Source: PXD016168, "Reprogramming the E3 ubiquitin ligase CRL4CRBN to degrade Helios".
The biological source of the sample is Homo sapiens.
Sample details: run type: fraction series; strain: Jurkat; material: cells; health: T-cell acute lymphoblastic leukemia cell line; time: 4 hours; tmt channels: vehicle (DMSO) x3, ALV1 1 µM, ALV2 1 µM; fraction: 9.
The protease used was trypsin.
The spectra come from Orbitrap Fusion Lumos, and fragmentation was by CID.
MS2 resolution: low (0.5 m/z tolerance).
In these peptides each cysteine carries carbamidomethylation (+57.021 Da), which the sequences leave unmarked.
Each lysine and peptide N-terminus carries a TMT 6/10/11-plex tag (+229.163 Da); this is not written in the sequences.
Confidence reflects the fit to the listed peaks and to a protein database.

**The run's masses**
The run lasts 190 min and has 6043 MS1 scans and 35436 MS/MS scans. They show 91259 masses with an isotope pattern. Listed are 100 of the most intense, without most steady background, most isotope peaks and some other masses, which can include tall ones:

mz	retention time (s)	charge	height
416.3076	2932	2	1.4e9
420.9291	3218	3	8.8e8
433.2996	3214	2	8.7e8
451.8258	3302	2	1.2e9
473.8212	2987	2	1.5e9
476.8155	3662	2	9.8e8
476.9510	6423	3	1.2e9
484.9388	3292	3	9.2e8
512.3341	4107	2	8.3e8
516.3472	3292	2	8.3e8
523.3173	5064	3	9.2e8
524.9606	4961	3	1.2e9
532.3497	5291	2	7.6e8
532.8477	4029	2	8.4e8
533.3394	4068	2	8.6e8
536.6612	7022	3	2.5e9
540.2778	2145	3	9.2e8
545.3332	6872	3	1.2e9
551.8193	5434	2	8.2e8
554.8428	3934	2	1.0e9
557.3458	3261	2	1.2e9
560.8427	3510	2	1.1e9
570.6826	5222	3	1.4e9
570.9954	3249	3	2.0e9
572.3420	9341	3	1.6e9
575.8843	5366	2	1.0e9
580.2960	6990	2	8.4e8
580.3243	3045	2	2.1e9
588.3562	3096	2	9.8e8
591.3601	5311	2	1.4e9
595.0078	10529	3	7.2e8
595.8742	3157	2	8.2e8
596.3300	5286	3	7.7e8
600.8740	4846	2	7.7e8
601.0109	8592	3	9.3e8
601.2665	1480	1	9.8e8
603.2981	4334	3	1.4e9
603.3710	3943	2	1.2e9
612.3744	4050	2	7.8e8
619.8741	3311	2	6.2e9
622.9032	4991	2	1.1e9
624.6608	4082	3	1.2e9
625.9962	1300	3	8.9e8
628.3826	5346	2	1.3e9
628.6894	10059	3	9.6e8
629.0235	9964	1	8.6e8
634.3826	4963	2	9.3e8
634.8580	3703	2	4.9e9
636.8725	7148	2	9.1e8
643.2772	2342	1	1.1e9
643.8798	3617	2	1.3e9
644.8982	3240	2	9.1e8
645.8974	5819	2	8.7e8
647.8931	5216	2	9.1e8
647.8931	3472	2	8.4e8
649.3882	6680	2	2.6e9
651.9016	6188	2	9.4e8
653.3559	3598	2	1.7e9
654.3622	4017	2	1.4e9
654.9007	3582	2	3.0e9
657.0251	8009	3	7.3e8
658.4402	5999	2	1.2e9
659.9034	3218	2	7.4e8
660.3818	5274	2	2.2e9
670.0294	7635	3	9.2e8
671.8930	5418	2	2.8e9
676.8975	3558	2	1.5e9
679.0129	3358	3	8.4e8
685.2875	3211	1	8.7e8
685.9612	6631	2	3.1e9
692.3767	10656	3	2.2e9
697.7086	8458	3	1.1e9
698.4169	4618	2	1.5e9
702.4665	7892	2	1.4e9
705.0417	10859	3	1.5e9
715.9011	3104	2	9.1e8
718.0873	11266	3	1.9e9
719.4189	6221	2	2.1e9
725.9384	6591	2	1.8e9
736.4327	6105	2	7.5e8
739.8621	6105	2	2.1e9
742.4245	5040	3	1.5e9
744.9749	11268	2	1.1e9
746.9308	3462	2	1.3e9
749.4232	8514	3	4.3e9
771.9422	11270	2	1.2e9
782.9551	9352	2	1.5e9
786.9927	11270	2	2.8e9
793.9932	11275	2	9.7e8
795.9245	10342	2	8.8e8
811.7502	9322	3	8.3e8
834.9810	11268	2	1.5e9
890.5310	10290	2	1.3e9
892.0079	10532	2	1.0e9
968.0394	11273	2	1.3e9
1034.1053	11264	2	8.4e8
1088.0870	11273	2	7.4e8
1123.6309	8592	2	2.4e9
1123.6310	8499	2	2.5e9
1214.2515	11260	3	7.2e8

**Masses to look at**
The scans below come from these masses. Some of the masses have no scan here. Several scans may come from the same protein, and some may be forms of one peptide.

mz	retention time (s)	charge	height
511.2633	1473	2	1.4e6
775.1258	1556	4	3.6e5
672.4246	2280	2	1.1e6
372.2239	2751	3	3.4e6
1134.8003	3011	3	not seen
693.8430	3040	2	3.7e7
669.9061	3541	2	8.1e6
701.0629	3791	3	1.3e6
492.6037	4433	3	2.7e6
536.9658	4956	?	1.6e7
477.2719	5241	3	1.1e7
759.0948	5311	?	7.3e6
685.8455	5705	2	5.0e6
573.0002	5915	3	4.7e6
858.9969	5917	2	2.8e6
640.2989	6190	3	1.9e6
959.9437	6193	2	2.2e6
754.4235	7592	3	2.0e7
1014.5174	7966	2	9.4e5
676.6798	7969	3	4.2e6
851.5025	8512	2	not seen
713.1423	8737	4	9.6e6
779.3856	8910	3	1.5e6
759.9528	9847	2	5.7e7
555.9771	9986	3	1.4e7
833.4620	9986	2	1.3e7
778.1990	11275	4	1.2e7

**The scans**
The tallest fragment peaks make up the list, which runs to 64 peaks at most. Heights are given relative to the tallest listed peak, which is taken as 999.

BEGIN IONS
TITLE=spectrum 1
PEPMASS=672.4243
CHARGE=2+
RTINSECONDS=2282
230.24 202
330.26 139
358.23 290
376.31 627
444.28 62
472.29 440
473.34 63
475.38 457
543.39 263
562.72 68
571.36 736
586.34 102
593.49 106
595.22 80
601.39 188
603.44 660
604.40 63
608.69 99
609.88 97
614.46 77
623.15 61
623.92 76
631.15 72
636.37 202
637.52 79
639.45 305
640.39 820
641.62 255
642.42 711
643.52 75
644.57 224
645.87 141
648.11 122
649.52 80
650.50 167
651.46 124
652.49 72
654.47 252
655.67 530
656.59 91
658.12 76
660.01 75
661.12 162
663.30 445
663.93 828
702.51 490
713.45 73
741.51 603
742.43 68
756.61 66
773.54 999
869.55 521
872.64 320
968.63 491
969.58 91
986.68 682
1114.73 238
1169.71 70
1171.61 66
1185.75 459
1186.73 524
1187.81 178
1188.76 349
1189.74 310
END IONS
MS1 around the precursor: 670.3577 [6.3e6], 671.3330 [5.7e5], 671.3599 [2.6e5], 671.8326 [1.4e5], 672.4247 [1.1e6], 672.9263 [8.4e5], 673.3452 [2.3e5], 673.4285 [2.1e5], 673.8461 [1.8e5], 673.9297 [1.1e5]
Best match: QNVAVQVK
Certainty: near certain
Source protein: Nonsense-mediated mRNA decay factor SMG7 (SMG7, Q92540)
Assigned peaks: 773.54 y5, 571.36 b3, 642.42 b4, 986.68 y7, 603.44 y3, 376.31 y1, 741.51 b5, 869.55 b6, 968.63 b7, 702.51 y4, 475.38 y2, 663.30 prec-H2O++, 472.29 b2, 872.64 y6, 358.23 b1, 543.39 a3, 330.26 a1, 586.34 y3-NH3, 969.58 b7 iso1, 614.46 a4, 643.52 b4 iso1, 713.45 a5, 742.43 b5 iso1, 756.61 y5-NH3, 604.40 y3 iso1, 473.34 b2 iso1, 444.28 a2

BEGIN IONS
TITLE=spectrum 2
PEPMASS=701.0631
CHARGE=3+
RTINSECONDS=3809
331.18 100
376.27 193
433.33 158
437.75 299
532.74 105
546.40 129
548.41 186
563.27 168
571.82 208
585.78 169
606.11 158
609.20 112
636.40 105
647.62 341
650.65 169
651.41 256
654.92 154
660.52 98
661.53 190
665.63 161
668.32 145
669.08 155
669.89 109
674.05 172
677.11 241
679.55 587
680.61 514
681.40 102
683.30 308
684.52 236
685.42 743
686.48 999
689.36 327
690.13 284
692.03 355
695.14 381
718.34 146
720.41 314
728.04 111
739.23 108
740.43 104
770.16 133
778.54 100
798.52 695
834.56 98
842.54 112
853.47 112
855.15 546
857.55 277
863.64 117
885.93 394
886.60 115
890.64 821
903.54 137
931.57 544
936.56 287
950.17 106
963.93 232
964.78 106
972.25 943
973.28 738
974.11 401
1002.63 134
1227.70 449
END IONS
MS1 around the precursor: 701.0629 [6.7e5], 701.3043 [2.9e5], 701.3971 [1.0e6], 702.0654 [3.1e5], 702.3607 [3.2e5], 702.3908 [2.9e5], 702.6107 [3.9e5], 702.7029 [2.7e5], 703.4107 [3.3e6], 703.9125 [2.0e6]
Best match: TSQTARPQAPATVGLAFR
Certainty: near certain
Source protein: Elongin-B (ELOB, Q15370)
Assigned peaks: 890.64 b16++, 798.52 b14++, 855.15 b15++, 931.57 y9, 1227.70 y12, 885.93 y17++, 695.14 prec-H2O+++, 647.62 b4, 720.41 b12++, 437.75 b6++, 857.55 b6-NH3, 963.93 b17++, 376.27 y3-NH3, 585.78 b9++, 563.27 y5, 718.34 b5, 1002.63 y10, 770.16 b13++, 546.40 b3, 842.54 y16++, 728.04 y14++, 778.54 y15++, 331.18 b1, 834.56 y8

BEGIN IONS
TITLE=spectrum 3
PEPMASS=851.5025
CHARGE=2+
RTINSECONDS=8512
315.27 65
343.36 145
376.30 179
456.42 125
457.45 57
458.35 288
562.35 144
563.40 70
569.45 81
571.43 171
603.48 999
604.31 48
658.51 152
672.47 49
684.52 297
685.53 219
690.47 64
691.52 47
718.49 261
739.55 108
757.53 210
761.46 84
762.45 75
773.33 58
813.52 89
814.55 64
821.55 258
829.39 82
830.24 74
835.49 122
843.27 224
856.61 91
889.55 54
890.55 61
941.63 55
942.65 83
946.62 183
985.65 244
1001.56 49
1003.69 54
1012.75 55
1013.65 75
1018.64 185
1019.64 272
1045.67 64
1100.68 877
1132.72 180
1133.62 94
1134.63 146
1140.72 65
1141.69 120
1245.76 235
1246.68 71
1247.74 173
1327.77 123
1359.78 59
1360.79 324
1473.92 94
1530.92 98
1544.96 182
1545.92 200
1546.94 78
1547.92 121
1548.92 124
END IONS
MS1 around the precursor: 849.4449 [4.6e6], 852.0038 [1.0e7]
Best match: ILLDEQAQWK
Certainty: near certain
Source protein: Intercellular adhesion molecule 2 (ICAM2, P13598)
Assigned peaks: 684.52 b4, 1018.64 y6, 376.30 y1, 343.36 b1, 562.35 y2, 456.42 b2, 1133.62 y7, 813.52 b5, 761.46 y4, 569.45 b3, 563.40 y2 iso1, 1140.72 b8, 315.27 a1, 690.47 y3, 1359.78 y9, 1012.75 b7, 941.63 b6, 889.55 y5, 672.47 y3-H2O, 1001.56 y6-NH3

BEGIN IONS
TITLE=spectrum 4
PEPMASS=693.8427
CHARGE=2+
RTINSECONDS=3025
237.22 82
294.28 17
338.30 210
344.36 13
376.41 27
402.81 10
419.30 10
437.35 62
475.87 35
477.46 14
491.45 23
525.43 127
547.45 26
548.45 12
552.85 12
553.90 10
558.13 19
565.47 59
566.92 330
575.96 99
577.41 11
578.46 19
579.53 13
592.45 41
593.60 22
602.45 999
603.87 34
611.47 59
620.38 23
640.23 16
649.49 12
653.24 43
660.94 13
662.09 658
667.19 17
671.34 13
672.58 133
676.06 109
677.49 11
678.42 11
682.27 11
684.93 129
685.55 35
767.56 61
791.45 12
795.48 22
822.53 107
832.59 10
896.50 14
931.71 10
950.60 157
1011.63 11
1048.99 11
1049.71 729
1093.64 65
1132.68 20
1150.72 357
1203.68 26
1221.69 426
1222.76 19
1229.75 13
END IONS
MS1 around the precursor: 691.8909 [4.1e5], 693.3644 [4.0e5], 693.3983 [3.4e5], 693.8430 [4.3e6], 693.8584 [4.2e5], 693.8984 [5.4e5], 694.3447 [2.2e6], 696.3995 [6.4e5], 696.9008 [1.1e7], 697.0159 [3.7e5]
Best match: NFTTEQVTAM(+15.99)
Certainty: near certain
Source protein: Heat shock 70 kDa protein 4 (HSPA4, P34932)
Assigned peaks: 1049.71 b7, 1221.69 b9, 1150.72 b8, 338.30 y3, 950.60 b6, 684.93 prec-H2O++, 822.53 b5, 237.22 y2, 437.35 y4, 565.47 y5, 592.45 b3, 547.45 y5-H2O, 1203.68 b9-H2O, 491.45 b2, 795.48 y7, 1222.76 b9 iso1

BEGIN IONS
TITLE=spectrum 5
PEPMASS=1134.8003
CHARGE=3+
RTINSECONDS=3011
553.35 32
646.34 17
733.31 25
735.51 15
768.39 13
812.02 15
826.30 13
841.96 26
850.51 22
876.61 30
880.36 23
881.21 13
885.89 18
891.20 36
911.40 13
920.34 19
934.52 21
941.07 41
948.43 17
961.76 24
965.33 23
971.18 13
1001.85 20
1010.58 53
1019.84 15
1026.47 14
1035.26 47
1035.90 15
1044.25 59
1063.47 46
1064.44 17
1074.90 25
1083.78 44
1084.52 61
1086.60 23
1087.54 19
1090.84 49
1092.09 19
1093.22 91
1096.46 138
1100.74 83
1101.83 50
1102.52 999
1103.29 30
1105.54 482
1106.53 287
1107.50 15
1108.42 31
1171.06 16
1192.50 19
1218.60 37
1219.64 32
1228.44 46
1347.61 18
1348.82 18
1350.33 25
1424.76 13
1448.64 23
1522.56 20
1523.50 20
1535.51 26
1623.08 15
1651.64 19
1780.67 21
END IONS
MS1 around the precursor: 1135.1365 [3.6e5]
Best match: HLGS(+79.97)EDDETNDEESSTEIPQFSSCSHR
Certainty: likely
Source protein: Microtubule-associated serine/threonine-protein kinase 3 (MAST3, O60307), if the peptide is right
Assigned peaks: 1102.52 prec-H3PO4+++, 1105.54 y9, 1106.53 y9 iso1, 1093.22 b17++, 1100.74 b18-H3PO4++, 1063.47 b7, 941.07 y16++, 1218.60 y10, 891.20 b13++, 553.35 y9++, 1219.64 y10 iso1, 876.61 y15++, 841.96 b13-H3PO4++, 733.31 y6, 1350.33 y23++, 880.36 y7, 1448.64 y12, 850.51 b6-H3PO4, 934.52 b14++, 1780.67 b13, 1064.44 b7 iso1, 881.21 y7 iso1

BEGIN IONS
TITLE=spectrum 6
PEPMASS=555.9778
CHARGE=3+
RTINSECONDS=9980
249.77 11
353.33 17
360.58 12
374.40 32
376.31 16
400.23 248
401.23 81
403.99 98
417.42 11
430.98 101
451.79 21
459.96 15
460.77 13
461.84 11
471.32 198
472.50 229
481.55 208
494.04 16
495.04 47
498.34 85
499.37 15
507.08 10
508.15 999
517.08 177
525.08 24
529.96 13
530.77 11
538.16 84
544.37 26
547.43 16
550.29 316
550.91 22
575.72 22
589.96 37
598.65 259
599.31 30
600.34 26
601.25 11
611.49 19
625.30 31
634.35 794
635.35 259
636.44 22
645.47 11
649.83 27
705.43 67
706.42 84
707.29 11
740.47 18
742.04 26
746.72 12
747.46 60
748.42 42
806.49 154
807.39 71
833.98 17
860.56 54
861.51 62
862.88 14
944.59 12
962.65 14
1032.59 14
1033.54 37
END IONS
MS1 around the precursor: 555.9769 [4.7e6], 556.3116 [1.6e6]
Best match: LQEFLTAYAPGAR
Certainty: near certain
Source protein: Microtubule-associated serine/threonine-protein kinase 3 (MAST3, O60307)
Assigned peaks: 508.15 b7-H2O++, 634.35 y6, 550.29 prec-H2O+++, 635.35 y6 iso1, 598.65 b8++ or y11++, 400.23 y4, 472.50 b6-H2O++, 481.55 b6++, 471.32 y5 or b2, 517.08 b7++, 806.49 y8, 430.98 b5++, 403.99 y8++, 401.23 y4 iso1, 807.39 y8 iso1, 705.43 y7, 747.46 b4, 860.56 b5, 1032.59 b7

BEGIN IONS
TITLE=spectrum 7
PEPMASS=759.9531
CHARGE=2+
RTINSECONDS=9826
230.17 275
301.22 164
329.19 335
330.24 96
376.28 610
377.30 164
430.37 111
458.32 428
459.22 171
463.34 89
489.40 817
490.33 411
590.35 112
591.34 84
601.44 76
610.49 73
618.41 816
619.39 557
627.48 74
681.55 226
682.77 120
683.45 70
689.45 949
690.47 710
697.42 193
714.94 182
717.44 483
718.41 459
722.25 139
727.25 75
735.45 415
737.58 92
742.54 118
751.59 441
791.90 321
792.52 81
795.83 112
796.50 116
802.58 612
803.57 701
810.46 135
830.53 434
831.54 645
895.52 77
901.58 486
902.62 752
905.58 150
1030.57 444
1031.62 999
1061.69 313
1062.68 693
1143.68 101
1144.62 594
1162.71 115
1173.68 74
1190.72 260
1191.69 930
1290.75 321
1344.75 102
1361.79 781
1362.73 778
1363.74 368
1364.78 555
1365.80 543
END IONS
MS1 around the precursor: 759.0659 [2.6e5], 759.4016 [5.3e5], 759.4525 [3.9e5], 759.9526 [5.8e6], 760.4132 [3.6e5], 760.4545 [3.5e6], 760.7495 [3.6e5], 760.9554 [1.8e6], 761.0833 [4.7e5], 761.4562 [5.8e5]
Best match: VECVLAELK
Certainty: near certain
Source protein: Ribosomal biogenesis protein LAS1L (LAS1L, Q9Y4W2)
Assigned peaks: 689.45 y4, 489.40 y2, 618.41 y3, 802.58 y5, 376.28 y1, 901.58 y6, 717.44 b4, 1030.57 b7, 830.53 b5, 458.32 b2, 329.19 b1, 1061.69 y7, 1190.72 y8, 459.22 b2 iso1, 301.22 a1, 377.30 y1 iso1, 590.35 a3, 430.37 a2, 1143.68 b8, 601.44 y3-NH3, 1173.68 y8-NH3

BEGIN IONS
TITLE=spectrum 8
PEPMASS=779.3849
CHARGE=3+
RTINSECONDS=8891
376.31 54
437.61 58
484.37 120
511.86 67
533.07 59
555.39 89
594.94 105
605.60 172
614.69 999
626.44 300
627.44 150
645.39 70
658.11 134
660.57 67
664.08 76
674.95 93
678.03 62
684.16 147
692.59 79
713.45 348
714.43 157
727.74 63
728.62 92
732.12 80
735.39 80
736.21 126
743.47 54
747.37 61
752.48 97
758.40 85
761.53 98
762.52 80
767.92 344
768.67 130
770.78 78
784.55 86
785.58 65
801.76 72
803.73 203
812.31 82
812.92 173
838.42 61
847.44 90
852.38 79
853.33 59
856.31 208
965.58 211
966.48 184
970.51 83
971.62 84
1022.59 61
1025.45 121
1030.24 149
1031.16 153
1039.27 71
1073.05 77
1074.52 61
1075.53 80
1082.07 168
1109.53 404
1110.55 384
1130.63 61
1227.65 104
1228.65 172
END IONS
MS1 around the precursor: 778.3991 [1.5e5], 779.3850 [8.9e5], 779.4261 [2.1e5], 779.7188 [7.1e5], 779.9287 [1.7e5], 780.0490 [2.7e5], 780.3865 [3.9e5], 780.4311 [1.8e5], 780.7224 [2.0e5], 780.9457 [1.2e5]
Best match: M(+15.99)VESCLGSPCWASPQLLR
Certainty: near certain
Source protein: Ribosomal biogenesis protein LAS1L (LAS1L, Q9Y4W2)
Assigned peaks: 614.69 y10++, 1109.53 b8, 713.45 y6, 767.92 b11-H2O++, 626.44 y5, 965.58 b6, 714.43 y6 iso1, 627.44 y5 iso1, 684.16 b10++, 658.11 y11++, 594.94 b9-H2O++, 1227.65 y10, 674.95 b10-H2O++, 784.55 y7, 971.62 y17-H2O++, 970.51 y8, 812.31 b12++, 852.38 b5, 1022.59 b7, 1130.63 y9

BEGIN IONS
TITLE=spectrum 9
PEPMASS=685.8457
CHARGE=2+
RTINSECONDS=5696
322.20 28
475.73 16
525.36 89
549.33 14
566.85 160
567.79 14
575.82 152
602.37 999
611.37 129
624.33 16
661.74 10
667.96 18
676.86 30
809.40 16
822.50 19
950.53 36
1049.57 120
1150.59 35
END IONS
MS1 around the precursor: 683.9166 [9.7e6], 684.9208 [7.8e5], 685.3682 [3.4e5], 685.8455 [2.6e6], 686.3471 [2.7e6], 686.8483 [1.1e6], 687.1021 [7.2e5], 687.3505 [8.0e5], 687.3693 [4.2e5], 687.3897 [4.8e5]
Against scan 4, the neutral mass is about 15.99 Da lighter. Shared peaks include scan 4's b5, b6, b7 and b8. Moved by the same mass: that scan's y3 to 322.20, y5 to 549.33.
Best match: NFTTEQVTAM
Certainty: very likely
Source protein: Heat shock 70 kDa protein 4 (HSPA4, P34932)
Assigned peaks: 1049.57 b7, 950.53 b6, 1150.59 b8, 676.86 prec-H2O++, 322.20 y3, 822.50 b5, 549.33 y5

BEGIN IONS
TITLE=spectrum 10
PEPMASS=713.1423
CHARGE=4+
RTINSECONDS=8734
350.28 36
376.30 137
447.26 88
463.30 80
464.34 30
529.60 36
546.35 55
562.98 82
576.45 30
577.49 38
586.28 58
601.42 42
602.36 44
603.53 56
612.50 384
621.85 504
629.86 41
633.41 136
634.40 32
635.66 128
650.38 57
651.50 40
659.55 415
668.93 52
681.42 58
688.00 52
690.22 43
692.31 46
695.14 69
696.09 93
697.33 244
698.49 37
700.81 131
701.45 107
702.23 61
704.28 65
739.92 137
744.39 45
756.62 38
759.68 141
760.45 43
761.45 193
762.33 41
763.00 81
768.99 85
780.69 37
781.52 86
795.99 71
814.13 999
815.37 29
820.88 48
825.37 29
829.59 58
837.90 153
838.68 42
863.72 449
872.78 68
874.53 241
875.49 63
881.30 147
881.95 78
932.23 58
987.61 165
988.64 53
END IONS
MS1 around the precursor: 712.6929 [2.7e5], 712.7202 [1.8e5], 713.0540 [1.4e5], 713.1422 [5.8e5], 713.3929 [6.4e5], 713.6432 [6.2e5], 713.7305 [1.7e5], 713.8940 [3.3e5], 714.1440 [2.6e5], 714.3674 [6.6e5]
Best match: VMRPGVCLQLQDVHLLQSVGGGTR
Certainty: near certain
Source protein: CST complex subunit CTC1 (CTC1, Q2NKJ3)
Assigned peaks: 814.13 b12++, 621.85 b14+++, 863.72 b13++, 659.55 b15+++, 612.50 y12++, 697.33 b16+++, 874.53 y9, 761.45 y8, 987.61 y10, 633.41 y7, 447.26 y5, 781.52 y15-H2O++, 768.99 b18+++, 562.98 y11++ or b8-H2O++, 875.49 y9 iso1, 932.23 b14++, 546.35 y6, 744.39 y8-NH3, 762.33 y8 iso1, 634.40 y7 iso1

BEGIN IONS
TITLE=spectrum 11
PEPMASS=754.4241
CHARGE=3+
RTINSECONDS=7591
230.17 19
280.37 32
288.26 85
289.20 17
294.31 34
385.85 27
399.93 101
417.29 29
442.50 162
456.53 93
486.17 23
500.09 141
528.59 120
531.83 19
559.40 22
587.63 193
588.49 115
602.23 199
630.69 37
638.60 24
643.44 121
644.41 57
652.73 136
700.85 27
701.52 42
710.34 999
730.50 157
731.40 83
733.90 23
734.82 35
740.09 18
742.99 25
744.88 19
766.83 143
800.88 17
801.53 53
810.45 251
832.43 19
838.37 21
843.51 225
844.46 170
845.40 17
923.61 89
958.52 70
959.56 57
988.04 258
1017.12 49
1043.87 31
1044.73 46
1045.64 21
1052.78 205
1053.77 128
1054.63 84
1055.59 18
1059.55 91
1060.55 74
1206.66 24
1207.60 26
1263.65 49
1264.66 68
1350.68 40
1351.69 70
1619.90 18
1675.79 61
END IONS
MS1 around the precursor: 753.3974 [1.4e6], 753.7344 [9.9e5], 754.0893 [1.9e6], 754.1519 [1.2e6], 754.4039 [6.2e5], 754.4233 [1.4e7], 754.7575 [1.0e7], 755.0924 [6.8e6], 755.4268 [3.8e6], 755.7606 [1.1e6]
Best match: KPNISGFTDISPEELR
Certainty: near certain
Source protein: Nucleoporin NUP42 (NUP42, O15504)
Assigned peaks: 710.34 b9++, 810.45 b11++, 843.51 y7, 602.23 b7++, 587.63 b1, 730.50 y6, 766.83 b10++, 500.09 b5++, 652.73 b8++, 643.44 y5, 528.59 b6++, 399.93 b3++, 456.53 b4++, 1059.55 y9, 288.26 y2, 731.40 y6 iso1, 1060.55 y9 iso1, 958.52 y8, 644.41 y5 iso1, 1263.65 y11, 1350.68 y12, 294.31 b1++, 417.29 y3, 1206.66 y10

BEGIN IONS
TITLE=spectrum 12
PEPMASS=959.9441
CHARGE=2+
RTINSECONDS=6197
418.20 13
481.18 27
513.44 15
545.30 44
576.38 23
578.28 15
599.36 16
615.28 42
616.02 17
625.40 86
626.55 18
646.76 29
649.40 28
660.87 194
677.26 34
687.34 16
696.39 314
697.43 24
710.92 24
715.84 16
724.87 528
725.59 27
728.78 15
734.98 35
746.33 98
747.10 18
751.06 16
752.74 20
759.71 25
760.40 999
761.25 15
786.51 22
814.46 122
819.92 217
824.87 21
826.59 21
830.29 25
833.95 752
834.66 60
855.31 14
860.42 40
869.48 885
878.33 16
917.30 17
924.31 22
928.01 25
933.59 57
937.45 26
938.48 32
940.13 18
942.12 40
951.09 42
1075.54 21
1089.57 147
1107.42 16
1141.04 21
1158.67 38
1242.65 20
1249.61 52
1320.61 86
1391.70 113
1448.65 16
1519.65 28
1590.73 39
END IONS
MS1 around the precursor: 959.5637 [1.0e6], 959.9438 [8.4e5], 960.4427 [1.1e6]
Best match: VSCTHFQCAAGAFAY
Certainty: near certain
Source protein: Tyrosine-protein phosphatase non-receptor type 23 (PTPN23, Q9H3S7)
Assigned peaks: 760.40 b12++, 869.48 b14++, 833.95 b13++, 724.87 b11++, 696.39 b10++, 660.87 b9++, 1089.57 b7, 814.46 b5, 1391.70 b10, 625.40 b8++, 1320.61 b9, 933.59 a6, 1249.61 b8, 545.30 b7++, 951.09 prec-H2O++, 1590.73 y14, 677.26 b4, 649.40 a4, 1519.65 b12, 830.29 y8, 576.38 b3, 786.51 a5, 1242.65 y11, 599.36 y6, 1448.65 b11

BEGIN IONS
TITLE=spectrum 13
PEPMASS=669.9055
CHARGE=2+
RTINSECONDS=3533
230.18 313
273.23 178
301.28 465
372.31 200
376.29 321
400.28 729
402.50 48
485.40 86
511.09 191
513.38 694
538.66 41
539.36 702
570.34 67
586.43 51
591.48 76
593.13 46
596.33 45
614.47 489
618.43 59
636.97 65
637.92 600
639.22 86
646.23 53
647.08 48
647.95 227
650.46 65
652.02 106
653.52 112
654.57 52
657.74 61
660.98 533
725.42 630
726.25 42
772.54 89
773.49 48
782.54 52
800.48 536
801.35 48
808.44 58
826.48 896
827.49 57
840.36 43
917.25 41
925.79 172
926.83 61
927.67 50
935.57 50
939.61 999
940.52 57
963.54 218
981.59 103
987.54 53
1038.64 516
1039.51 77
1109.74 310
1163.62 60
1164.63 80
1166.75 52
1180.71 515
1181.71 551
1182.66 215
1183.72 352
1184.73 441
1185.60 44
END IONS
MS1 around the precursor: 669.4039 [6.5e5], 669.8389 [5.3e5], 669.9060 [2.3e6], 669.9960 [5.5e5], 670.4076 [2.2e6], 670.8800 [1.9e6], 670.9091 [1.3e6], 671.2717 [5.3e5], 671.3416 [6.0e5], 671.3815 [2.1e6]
Best match: AVLTGEYK
Certainty: near certain
Source protein: Poly [ADP-ribose] polymerase tankyrase-1 (TNKS, O95271) (or a close relative)
Assigned peaks: 939.61 y6, 826.48 y5, 400.28 b2, 539.36 y2, 513.38 b3, 725.42 y4, 800.48 b6, 660.98 prec-H2O++, 1038.64 y7, 614.47 b4, 301.28 b1, 376.29 y1, 963.54 b7, 372.31 a2, 511.09 y7-H2O++, 273.23 a1, 653.52 b5-H2O, 772.54 a6, 485.40 a3, 1039.51 y7 iso1, 650.46 y3-H2O, 808.44 y5-H2O, 827.49 y5 iso1, 940.52 y6 iso1, 654.57 b5-H2O iso1, 782.54 b6-H2O, 586.43 a4, 935.57 a7, 801.35 b6 iso1, 596.33 b4-H2O, 726.25 y4 iso1

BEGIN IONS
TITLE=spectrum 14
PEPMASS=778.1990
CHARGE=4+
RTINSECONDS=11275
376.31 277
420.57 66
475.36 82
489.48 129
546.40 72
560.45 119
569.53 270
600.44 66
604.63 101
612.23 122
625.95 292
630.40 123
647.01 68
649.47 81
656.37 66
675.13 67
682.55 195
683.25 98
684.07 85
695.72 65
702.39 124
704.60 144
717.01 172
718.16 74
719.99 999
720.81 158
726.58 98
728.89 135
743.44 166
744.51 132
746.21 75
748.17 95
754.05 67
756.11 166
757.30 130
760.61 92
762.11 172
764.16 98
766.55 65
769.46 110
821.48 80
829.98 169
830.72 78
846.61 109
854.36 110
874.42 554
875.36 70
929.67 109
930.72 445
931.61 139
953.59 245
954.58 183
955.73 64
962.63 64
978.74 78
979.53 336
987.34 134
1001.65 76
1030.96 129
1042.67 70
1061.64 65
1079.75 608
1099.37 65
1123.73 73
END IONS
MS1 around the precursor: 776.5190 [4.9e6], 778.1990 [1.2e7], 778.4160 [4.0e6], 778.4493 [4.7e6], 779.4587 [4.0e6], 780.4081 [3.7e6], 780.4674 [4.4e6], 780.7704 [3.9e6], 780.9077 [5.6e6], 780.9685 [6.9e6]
Best match: QQQEGLSHLISIIKDDLEDIK
Certainty: very likely
Source protein: Nucleoporin p54 (NUP54, Q7Z3B4)
Assigned peaks: 874.42 y11++, 930.72 y12++, 625.95 b9++, 376.31 y1, 569.53 b8++, 682.55 b10++, 743.44 b4, 987.34 y13++, 489.48 y2, 846.61 y5, 1123.73 b16-H2O++, 1099.37 y15++

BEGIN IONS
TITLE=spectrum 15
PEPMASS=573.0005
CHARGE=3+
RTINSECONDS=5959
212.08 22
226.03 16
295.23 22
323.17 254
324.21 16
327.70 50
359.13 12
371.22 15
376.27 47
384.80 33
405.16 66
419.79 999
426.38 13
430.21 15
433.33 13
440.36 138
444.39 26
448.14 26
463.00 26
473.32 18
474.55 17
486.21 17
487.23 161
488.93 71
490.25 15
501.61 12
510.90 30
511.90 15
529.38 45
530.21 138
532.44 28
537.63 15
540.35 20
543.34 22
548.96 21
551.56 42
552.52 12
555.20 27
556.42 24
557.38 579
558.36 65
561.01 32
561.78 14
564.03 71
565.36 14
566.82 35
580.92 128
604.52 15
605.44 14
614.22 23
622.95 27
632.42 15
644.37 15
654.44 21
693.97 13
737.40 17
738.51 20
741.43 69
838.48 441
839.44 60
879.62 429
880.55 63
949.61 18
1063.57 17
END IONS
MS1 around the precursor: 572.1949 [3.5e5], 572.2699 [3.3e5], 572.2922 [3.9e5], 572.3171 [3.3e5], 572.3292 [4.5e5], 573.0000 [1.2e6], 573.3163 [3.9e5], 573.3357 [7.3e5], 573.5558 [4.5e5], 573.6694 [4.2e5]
Best match: TLIPPQPPDVASPR
Certainty: near certain
Source protein: Isoform 2 of Histone deacetylase complex subunit SAP130 (SAP130, Q9H0E3-2)
Assigned peaks: 419.79 y8++, 557.38 b3, 838.48 y8, 879.62 b6, 323.17 y6++, 440.36 b6++, 580.92 y11++, 488.93 b7++, 741.43 y7, 558.36 b3 iso1, 880.55 b6 iso1, 839.44 y8 iso1, 532.44 y10++, 444.39 b2, 654.44 b4, 1063.57 y10

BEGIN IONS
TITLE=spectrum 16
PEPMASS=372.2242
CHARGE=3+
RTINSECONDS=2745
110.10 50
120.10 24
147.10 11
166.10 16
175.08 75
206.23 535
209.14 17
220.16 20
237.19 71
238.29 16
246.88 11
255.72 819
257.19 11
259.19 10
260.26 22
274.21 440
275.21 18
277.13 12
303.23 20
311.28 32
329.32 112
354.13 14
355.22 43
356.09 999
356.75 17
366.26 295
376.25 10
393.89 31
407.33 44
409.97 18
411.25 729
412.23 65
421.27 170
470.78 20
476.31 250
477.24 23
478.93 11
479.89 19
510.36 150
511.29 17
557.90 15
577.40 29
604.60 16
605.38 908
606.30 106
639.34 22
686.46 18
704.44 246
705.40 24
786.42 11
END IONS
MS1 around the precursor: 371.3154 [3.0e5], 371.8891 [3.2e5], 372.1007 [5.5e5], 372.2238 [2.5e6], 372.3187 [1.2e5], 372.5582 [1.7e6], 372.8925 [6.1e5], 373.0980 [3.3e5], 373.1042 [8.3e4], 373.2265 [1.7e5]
Best match: VFEVHVR
Certainty: near certain
Source protein: Intercellular adhesion molecule 2 (ICAM2, P13598)
Assigned peaks: 605.38 b3, 255.72 y4++, 411.25 y3, 206.23 y3++, 274.21 y2, 366.26 prec-H2O+++, 476.31 b2, 704.44 b4, 421.27 b5++, 510.36 y4, 329.32 b1, 606.30 b3 iso1, 175.08 y1, 110.10 H immonium, 311.28 y5-H2O++, 393.89 y6++, 577.40 a3, 120.10 F immonium, 705.40 b4 iso1, 477.24 b2 iso1, 639.34 y5, 303.23 b3++, 511.29 y4 iso1, 786.42 y6

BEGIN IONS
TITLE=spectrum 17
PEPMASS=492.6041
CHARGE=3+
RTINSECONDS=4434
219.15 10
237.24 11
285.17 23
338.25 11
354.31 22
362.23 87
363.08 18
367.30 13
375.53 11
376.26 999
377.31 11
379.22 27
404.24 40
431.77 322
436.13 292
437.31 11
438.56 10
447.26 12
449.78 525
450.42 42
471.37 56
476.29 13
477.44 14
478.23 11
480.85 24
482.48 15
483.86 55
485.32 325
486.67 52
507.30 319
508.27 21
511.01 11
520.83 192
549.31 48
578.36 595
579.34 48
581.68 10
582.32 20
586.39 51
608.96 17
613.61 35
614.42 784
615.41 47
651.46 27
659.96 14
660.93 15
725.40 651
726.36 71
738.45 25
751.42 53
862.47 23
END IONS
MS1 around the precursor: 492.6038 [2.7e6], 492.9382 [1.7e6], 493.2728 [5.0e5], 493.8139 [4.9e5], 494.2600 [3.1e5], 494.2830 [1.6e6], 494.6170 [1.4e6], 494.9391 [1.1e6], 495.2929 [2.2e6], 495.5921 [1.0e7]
Best match: SSPLHFAAGFGR
Certainty: near certain
Source protein: Poly [ADP-ribose] polymerase tankyrase-1 (TNKS, O95271)
Assigned peaks: 376.26 a2, 614.42 b4, 725.40 y7, 578.36 y6, 449.78 b6++, 485.32 b7++, 431.77 y8++, 507.30 y5, 436.13 y4, 520.83 b8++, 362.23 y3-NH3, 726.36 y7 iso1, 751.42 b5, 586.39 a4, 549.31 b9++, 579.34 y6 iso1, 615.41 b4 iso1, 404.24 b2, 379.22 y3, 651.46 b11++, 862.47 y8, 508.27 y5 iso1, 363.08 y3-NH3 iso1, 437.31 y4 iso1

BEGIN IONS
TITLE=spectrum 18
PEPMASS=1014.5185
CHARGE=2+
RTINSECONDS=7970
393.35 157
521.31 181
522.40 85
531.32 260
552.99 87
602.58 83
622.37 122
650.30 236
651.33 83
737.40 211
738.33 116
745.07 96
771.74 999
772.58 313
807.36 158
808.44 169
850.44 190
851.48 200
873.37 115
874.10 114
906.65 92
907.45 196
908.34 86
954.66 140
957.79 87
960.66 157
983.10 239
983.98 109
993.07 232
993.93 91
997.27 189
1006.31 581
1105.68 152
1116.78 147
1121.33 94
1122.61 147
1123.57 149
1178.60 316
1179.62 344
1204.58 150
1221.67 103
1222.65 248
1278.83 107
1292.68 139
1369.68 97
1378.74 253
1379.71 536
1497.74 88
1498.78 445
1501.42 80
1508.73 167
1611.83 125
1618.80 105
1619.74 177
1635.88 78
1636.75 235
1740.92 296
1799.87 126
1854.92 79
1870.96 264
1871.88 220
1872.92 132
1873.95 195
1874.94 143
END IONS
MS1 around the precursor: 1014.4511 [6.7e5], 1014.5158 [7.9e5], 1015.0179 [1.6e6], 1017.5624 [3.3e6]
Best match: YQESLGNTVFELENR
Certainty: near certain
Source protein: E3 ubiquitin-protein ligase Praja-2 (PJA2, O43164)
Assigned peaks: 1178.60 y10, 531.32 y4, 1378.74 y12, 650.30 b3, 737.40 b4, 907.45 b6, 850.44 b5, 521.31 b2, 807.36 y6, 393.35 b1, 1204.58 b9-NH3, 1122.61 b8, 622.37 a3, 738.33 b4 iso1, 1618.80 y14-NH3, 1221.67 b9, 1497.74 b11, 908.34 b6 iso1, 522.40 b2 iso1, 651.33 b3 iso1, 1635.88 y14

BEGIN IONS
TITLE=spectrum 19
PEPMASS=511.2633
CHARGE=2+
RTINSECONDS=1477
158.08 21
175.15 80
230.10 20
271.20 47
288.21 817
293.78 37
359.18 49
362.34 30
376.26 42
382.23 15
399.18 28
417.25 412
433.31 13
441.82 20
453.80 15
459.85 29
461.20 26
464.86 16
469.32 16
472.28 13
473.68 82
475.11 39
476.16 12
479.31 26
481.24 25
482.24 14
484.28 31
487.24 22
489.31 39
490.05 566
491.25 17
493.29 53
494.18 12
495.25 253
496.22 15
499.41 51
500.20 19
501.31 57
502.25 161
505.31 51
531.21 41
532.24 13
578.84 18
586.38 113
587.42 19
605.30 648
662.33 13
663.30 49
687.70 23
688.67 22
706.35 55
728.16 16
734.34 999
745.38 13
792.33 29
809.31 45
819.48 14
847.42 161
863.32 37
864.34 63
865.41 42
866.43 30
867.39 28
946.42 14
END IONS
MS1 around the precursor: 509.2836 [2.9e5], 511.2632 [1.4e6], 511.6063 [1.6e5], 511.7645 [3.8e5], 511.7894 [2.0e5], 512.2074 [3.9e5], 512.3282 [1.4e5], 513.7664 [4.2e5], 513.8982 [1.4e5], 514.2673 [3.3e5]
Best match: not identified

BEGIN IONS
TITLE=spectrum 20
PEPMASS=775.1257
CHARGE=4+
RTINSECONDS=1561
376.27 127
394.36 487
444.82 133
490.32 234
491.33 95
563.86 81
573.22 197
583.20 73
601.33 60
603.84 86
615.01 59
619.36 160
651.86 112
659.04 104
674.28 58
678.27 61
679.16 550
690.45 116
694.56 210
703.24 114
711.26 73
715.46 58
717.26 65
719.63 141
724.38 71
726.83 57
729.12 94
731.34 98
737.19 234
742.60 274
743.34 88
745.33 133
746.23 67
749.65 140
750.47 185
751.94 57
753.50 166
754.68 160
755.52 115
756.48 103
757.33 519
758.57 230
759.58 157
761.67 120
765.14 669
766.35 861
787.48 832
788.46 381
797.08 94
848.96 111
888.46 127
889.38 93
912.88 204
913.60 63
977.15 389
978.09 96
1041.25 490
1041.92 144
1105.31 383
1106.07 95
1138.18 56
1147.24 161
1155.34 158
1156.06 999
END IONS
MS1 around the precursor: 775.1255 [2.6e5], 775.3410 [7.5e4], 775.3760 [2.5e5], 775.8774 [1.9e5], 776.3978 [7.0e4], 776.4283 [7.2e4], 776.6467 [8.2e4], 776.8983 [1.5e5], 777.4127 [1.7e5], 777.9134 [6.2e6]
Best match: M(+15.99)QVDQEEPHVEEQQQQ(+0.98)TPAENK
Certainty: long shot
Competing matches: M(+15.99)QVDQEEPHVEEQQQ(+0.98)QTPAENK - long shot; M(+15.99)QVDQEEPHVEEQQ(+0.98)QQTPAENK - long shot; M(+15.99)QVDQEEPHVEEQ(+0.98)QQQTPAENK - long shot
Source protein: Heat shock 70 kDa protein 4 (HSPA4, P34932)
Assigned peaks under the best match: 1156.06 b17++, 766.35 y11++, 787.48 y5, 1041.25 b15++, 394.36 y5++, 977.15 b14++, 1105.31 b7 or b16++, 788.46 y5 iso1, 490.32 y2, 912.88 b13++, 1147.24 b17-H2O++, 619.36 y3, 444.82 y6++, 376.27 y1, 888.46 y6, 690.45 y4, 848.96 b12++, 491.33 y2 iso1, 889.38 y6 iso1, 601.33 y3-H2O

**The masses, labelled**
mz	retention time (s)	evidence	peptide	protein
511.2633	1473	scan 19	not assigned	-
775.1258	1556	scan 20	M(+15.99)QVDQEEPHVEEQQQQ(+0.98)TPAENK (site uncertain)	HSPA4
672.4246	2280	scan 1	QNVAVQVK	SMG7
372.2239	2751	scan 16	VFEVHVR	ICAM2
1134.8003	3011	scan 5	HLGS(+79.97)EDDETNDEESSTEIPQFSSCSHR (uncertain)	MAST3, if the peptide is right
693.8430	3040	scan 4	NFTTEQVTAM(+15.99)	HSPA4
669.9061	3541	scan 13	AVLTGEYK	TNKS (or a close relative)
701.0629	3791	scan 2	TSQTARPQAPATVGLAFR	ELOB
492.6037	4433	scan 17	SSPLHFAAGFGR	TNKS
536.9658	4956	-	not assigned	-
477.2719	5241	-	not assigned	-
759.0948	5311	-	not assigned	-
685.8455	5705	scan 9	NFTTEQVTAM	HSPA4
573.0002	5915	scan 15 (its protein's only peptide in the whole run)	TLIPPQPPDVASPR	SAP130 (rests on one peptide)
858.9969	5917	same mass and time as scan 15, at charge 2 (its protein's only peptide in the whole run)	TLIPPQPPDVASPR	SAP130 (rests on one peptide)
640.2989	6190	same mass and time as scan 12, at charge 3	VSCTHFQCAAGAFAY	PTPN23
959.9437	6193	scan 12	VSCTHFQCAAGAFAY	PTPN23
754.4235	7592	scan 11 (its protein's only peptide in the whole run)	KPNISGFTDISPEELR	NUP42 (rests on one peptide)
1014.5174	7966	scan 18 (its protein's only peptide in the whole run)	YQESLGNTVFELENR	PJA2 (rests on one peptide)
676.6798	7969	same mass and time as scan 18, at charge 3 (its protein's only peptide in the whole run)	YQESLGNTVFELENR	PJA2 (rests on one peptide)
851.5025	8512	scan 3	ILLDEQAQWK	ICAM2
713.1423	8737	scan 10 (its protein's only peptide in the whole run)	VMRPGVCLQLQDVHLLQSVGGGTR	CTC1 (rests on one peptide)
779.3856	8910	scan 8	M(+15.99)VESCLGSPCWASPQLLR	LAS1L
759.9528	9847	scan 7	VECVLAELK	LAS1L
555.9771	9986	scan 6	LQEFLTAYAPGAR	MAST3
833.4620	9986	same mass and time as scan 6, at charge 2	LQEFLTAYAPGAR	MAST3
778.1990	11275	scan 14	QQQEGLSHLISIIKDDLEDIK	NUP54

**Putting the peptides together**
- Scans 3 and 16: 2 peptides of Intercellular adhesion molecule 2 (ICAM2, P13598). These scans cover residues 26-32 and 67-76 of its 275 residues.
- Scans 4, 9 and 20: 2 peptides of Heat shock 70 kDa protein 4 (HSPA4, P34932). These scans cover residues 111-120 and 522-543 of its 840 residues.
- Scans 7 and 8: 2 peptides of Ribosomal biogenesis protein LAS1L (LAS1L, Q9Y4W2). These scans cover residues 304-312 and 465-482 of its 734 residues.
- Scans 13 and 17: 2 peptides of Poly [ADP-ribose] polymerase tankyrase-1 (TNKS, O95271). These scans cover residues 217-228 and 328-335 of its 1327 residues. 1 of the peptides could also come from a close relative.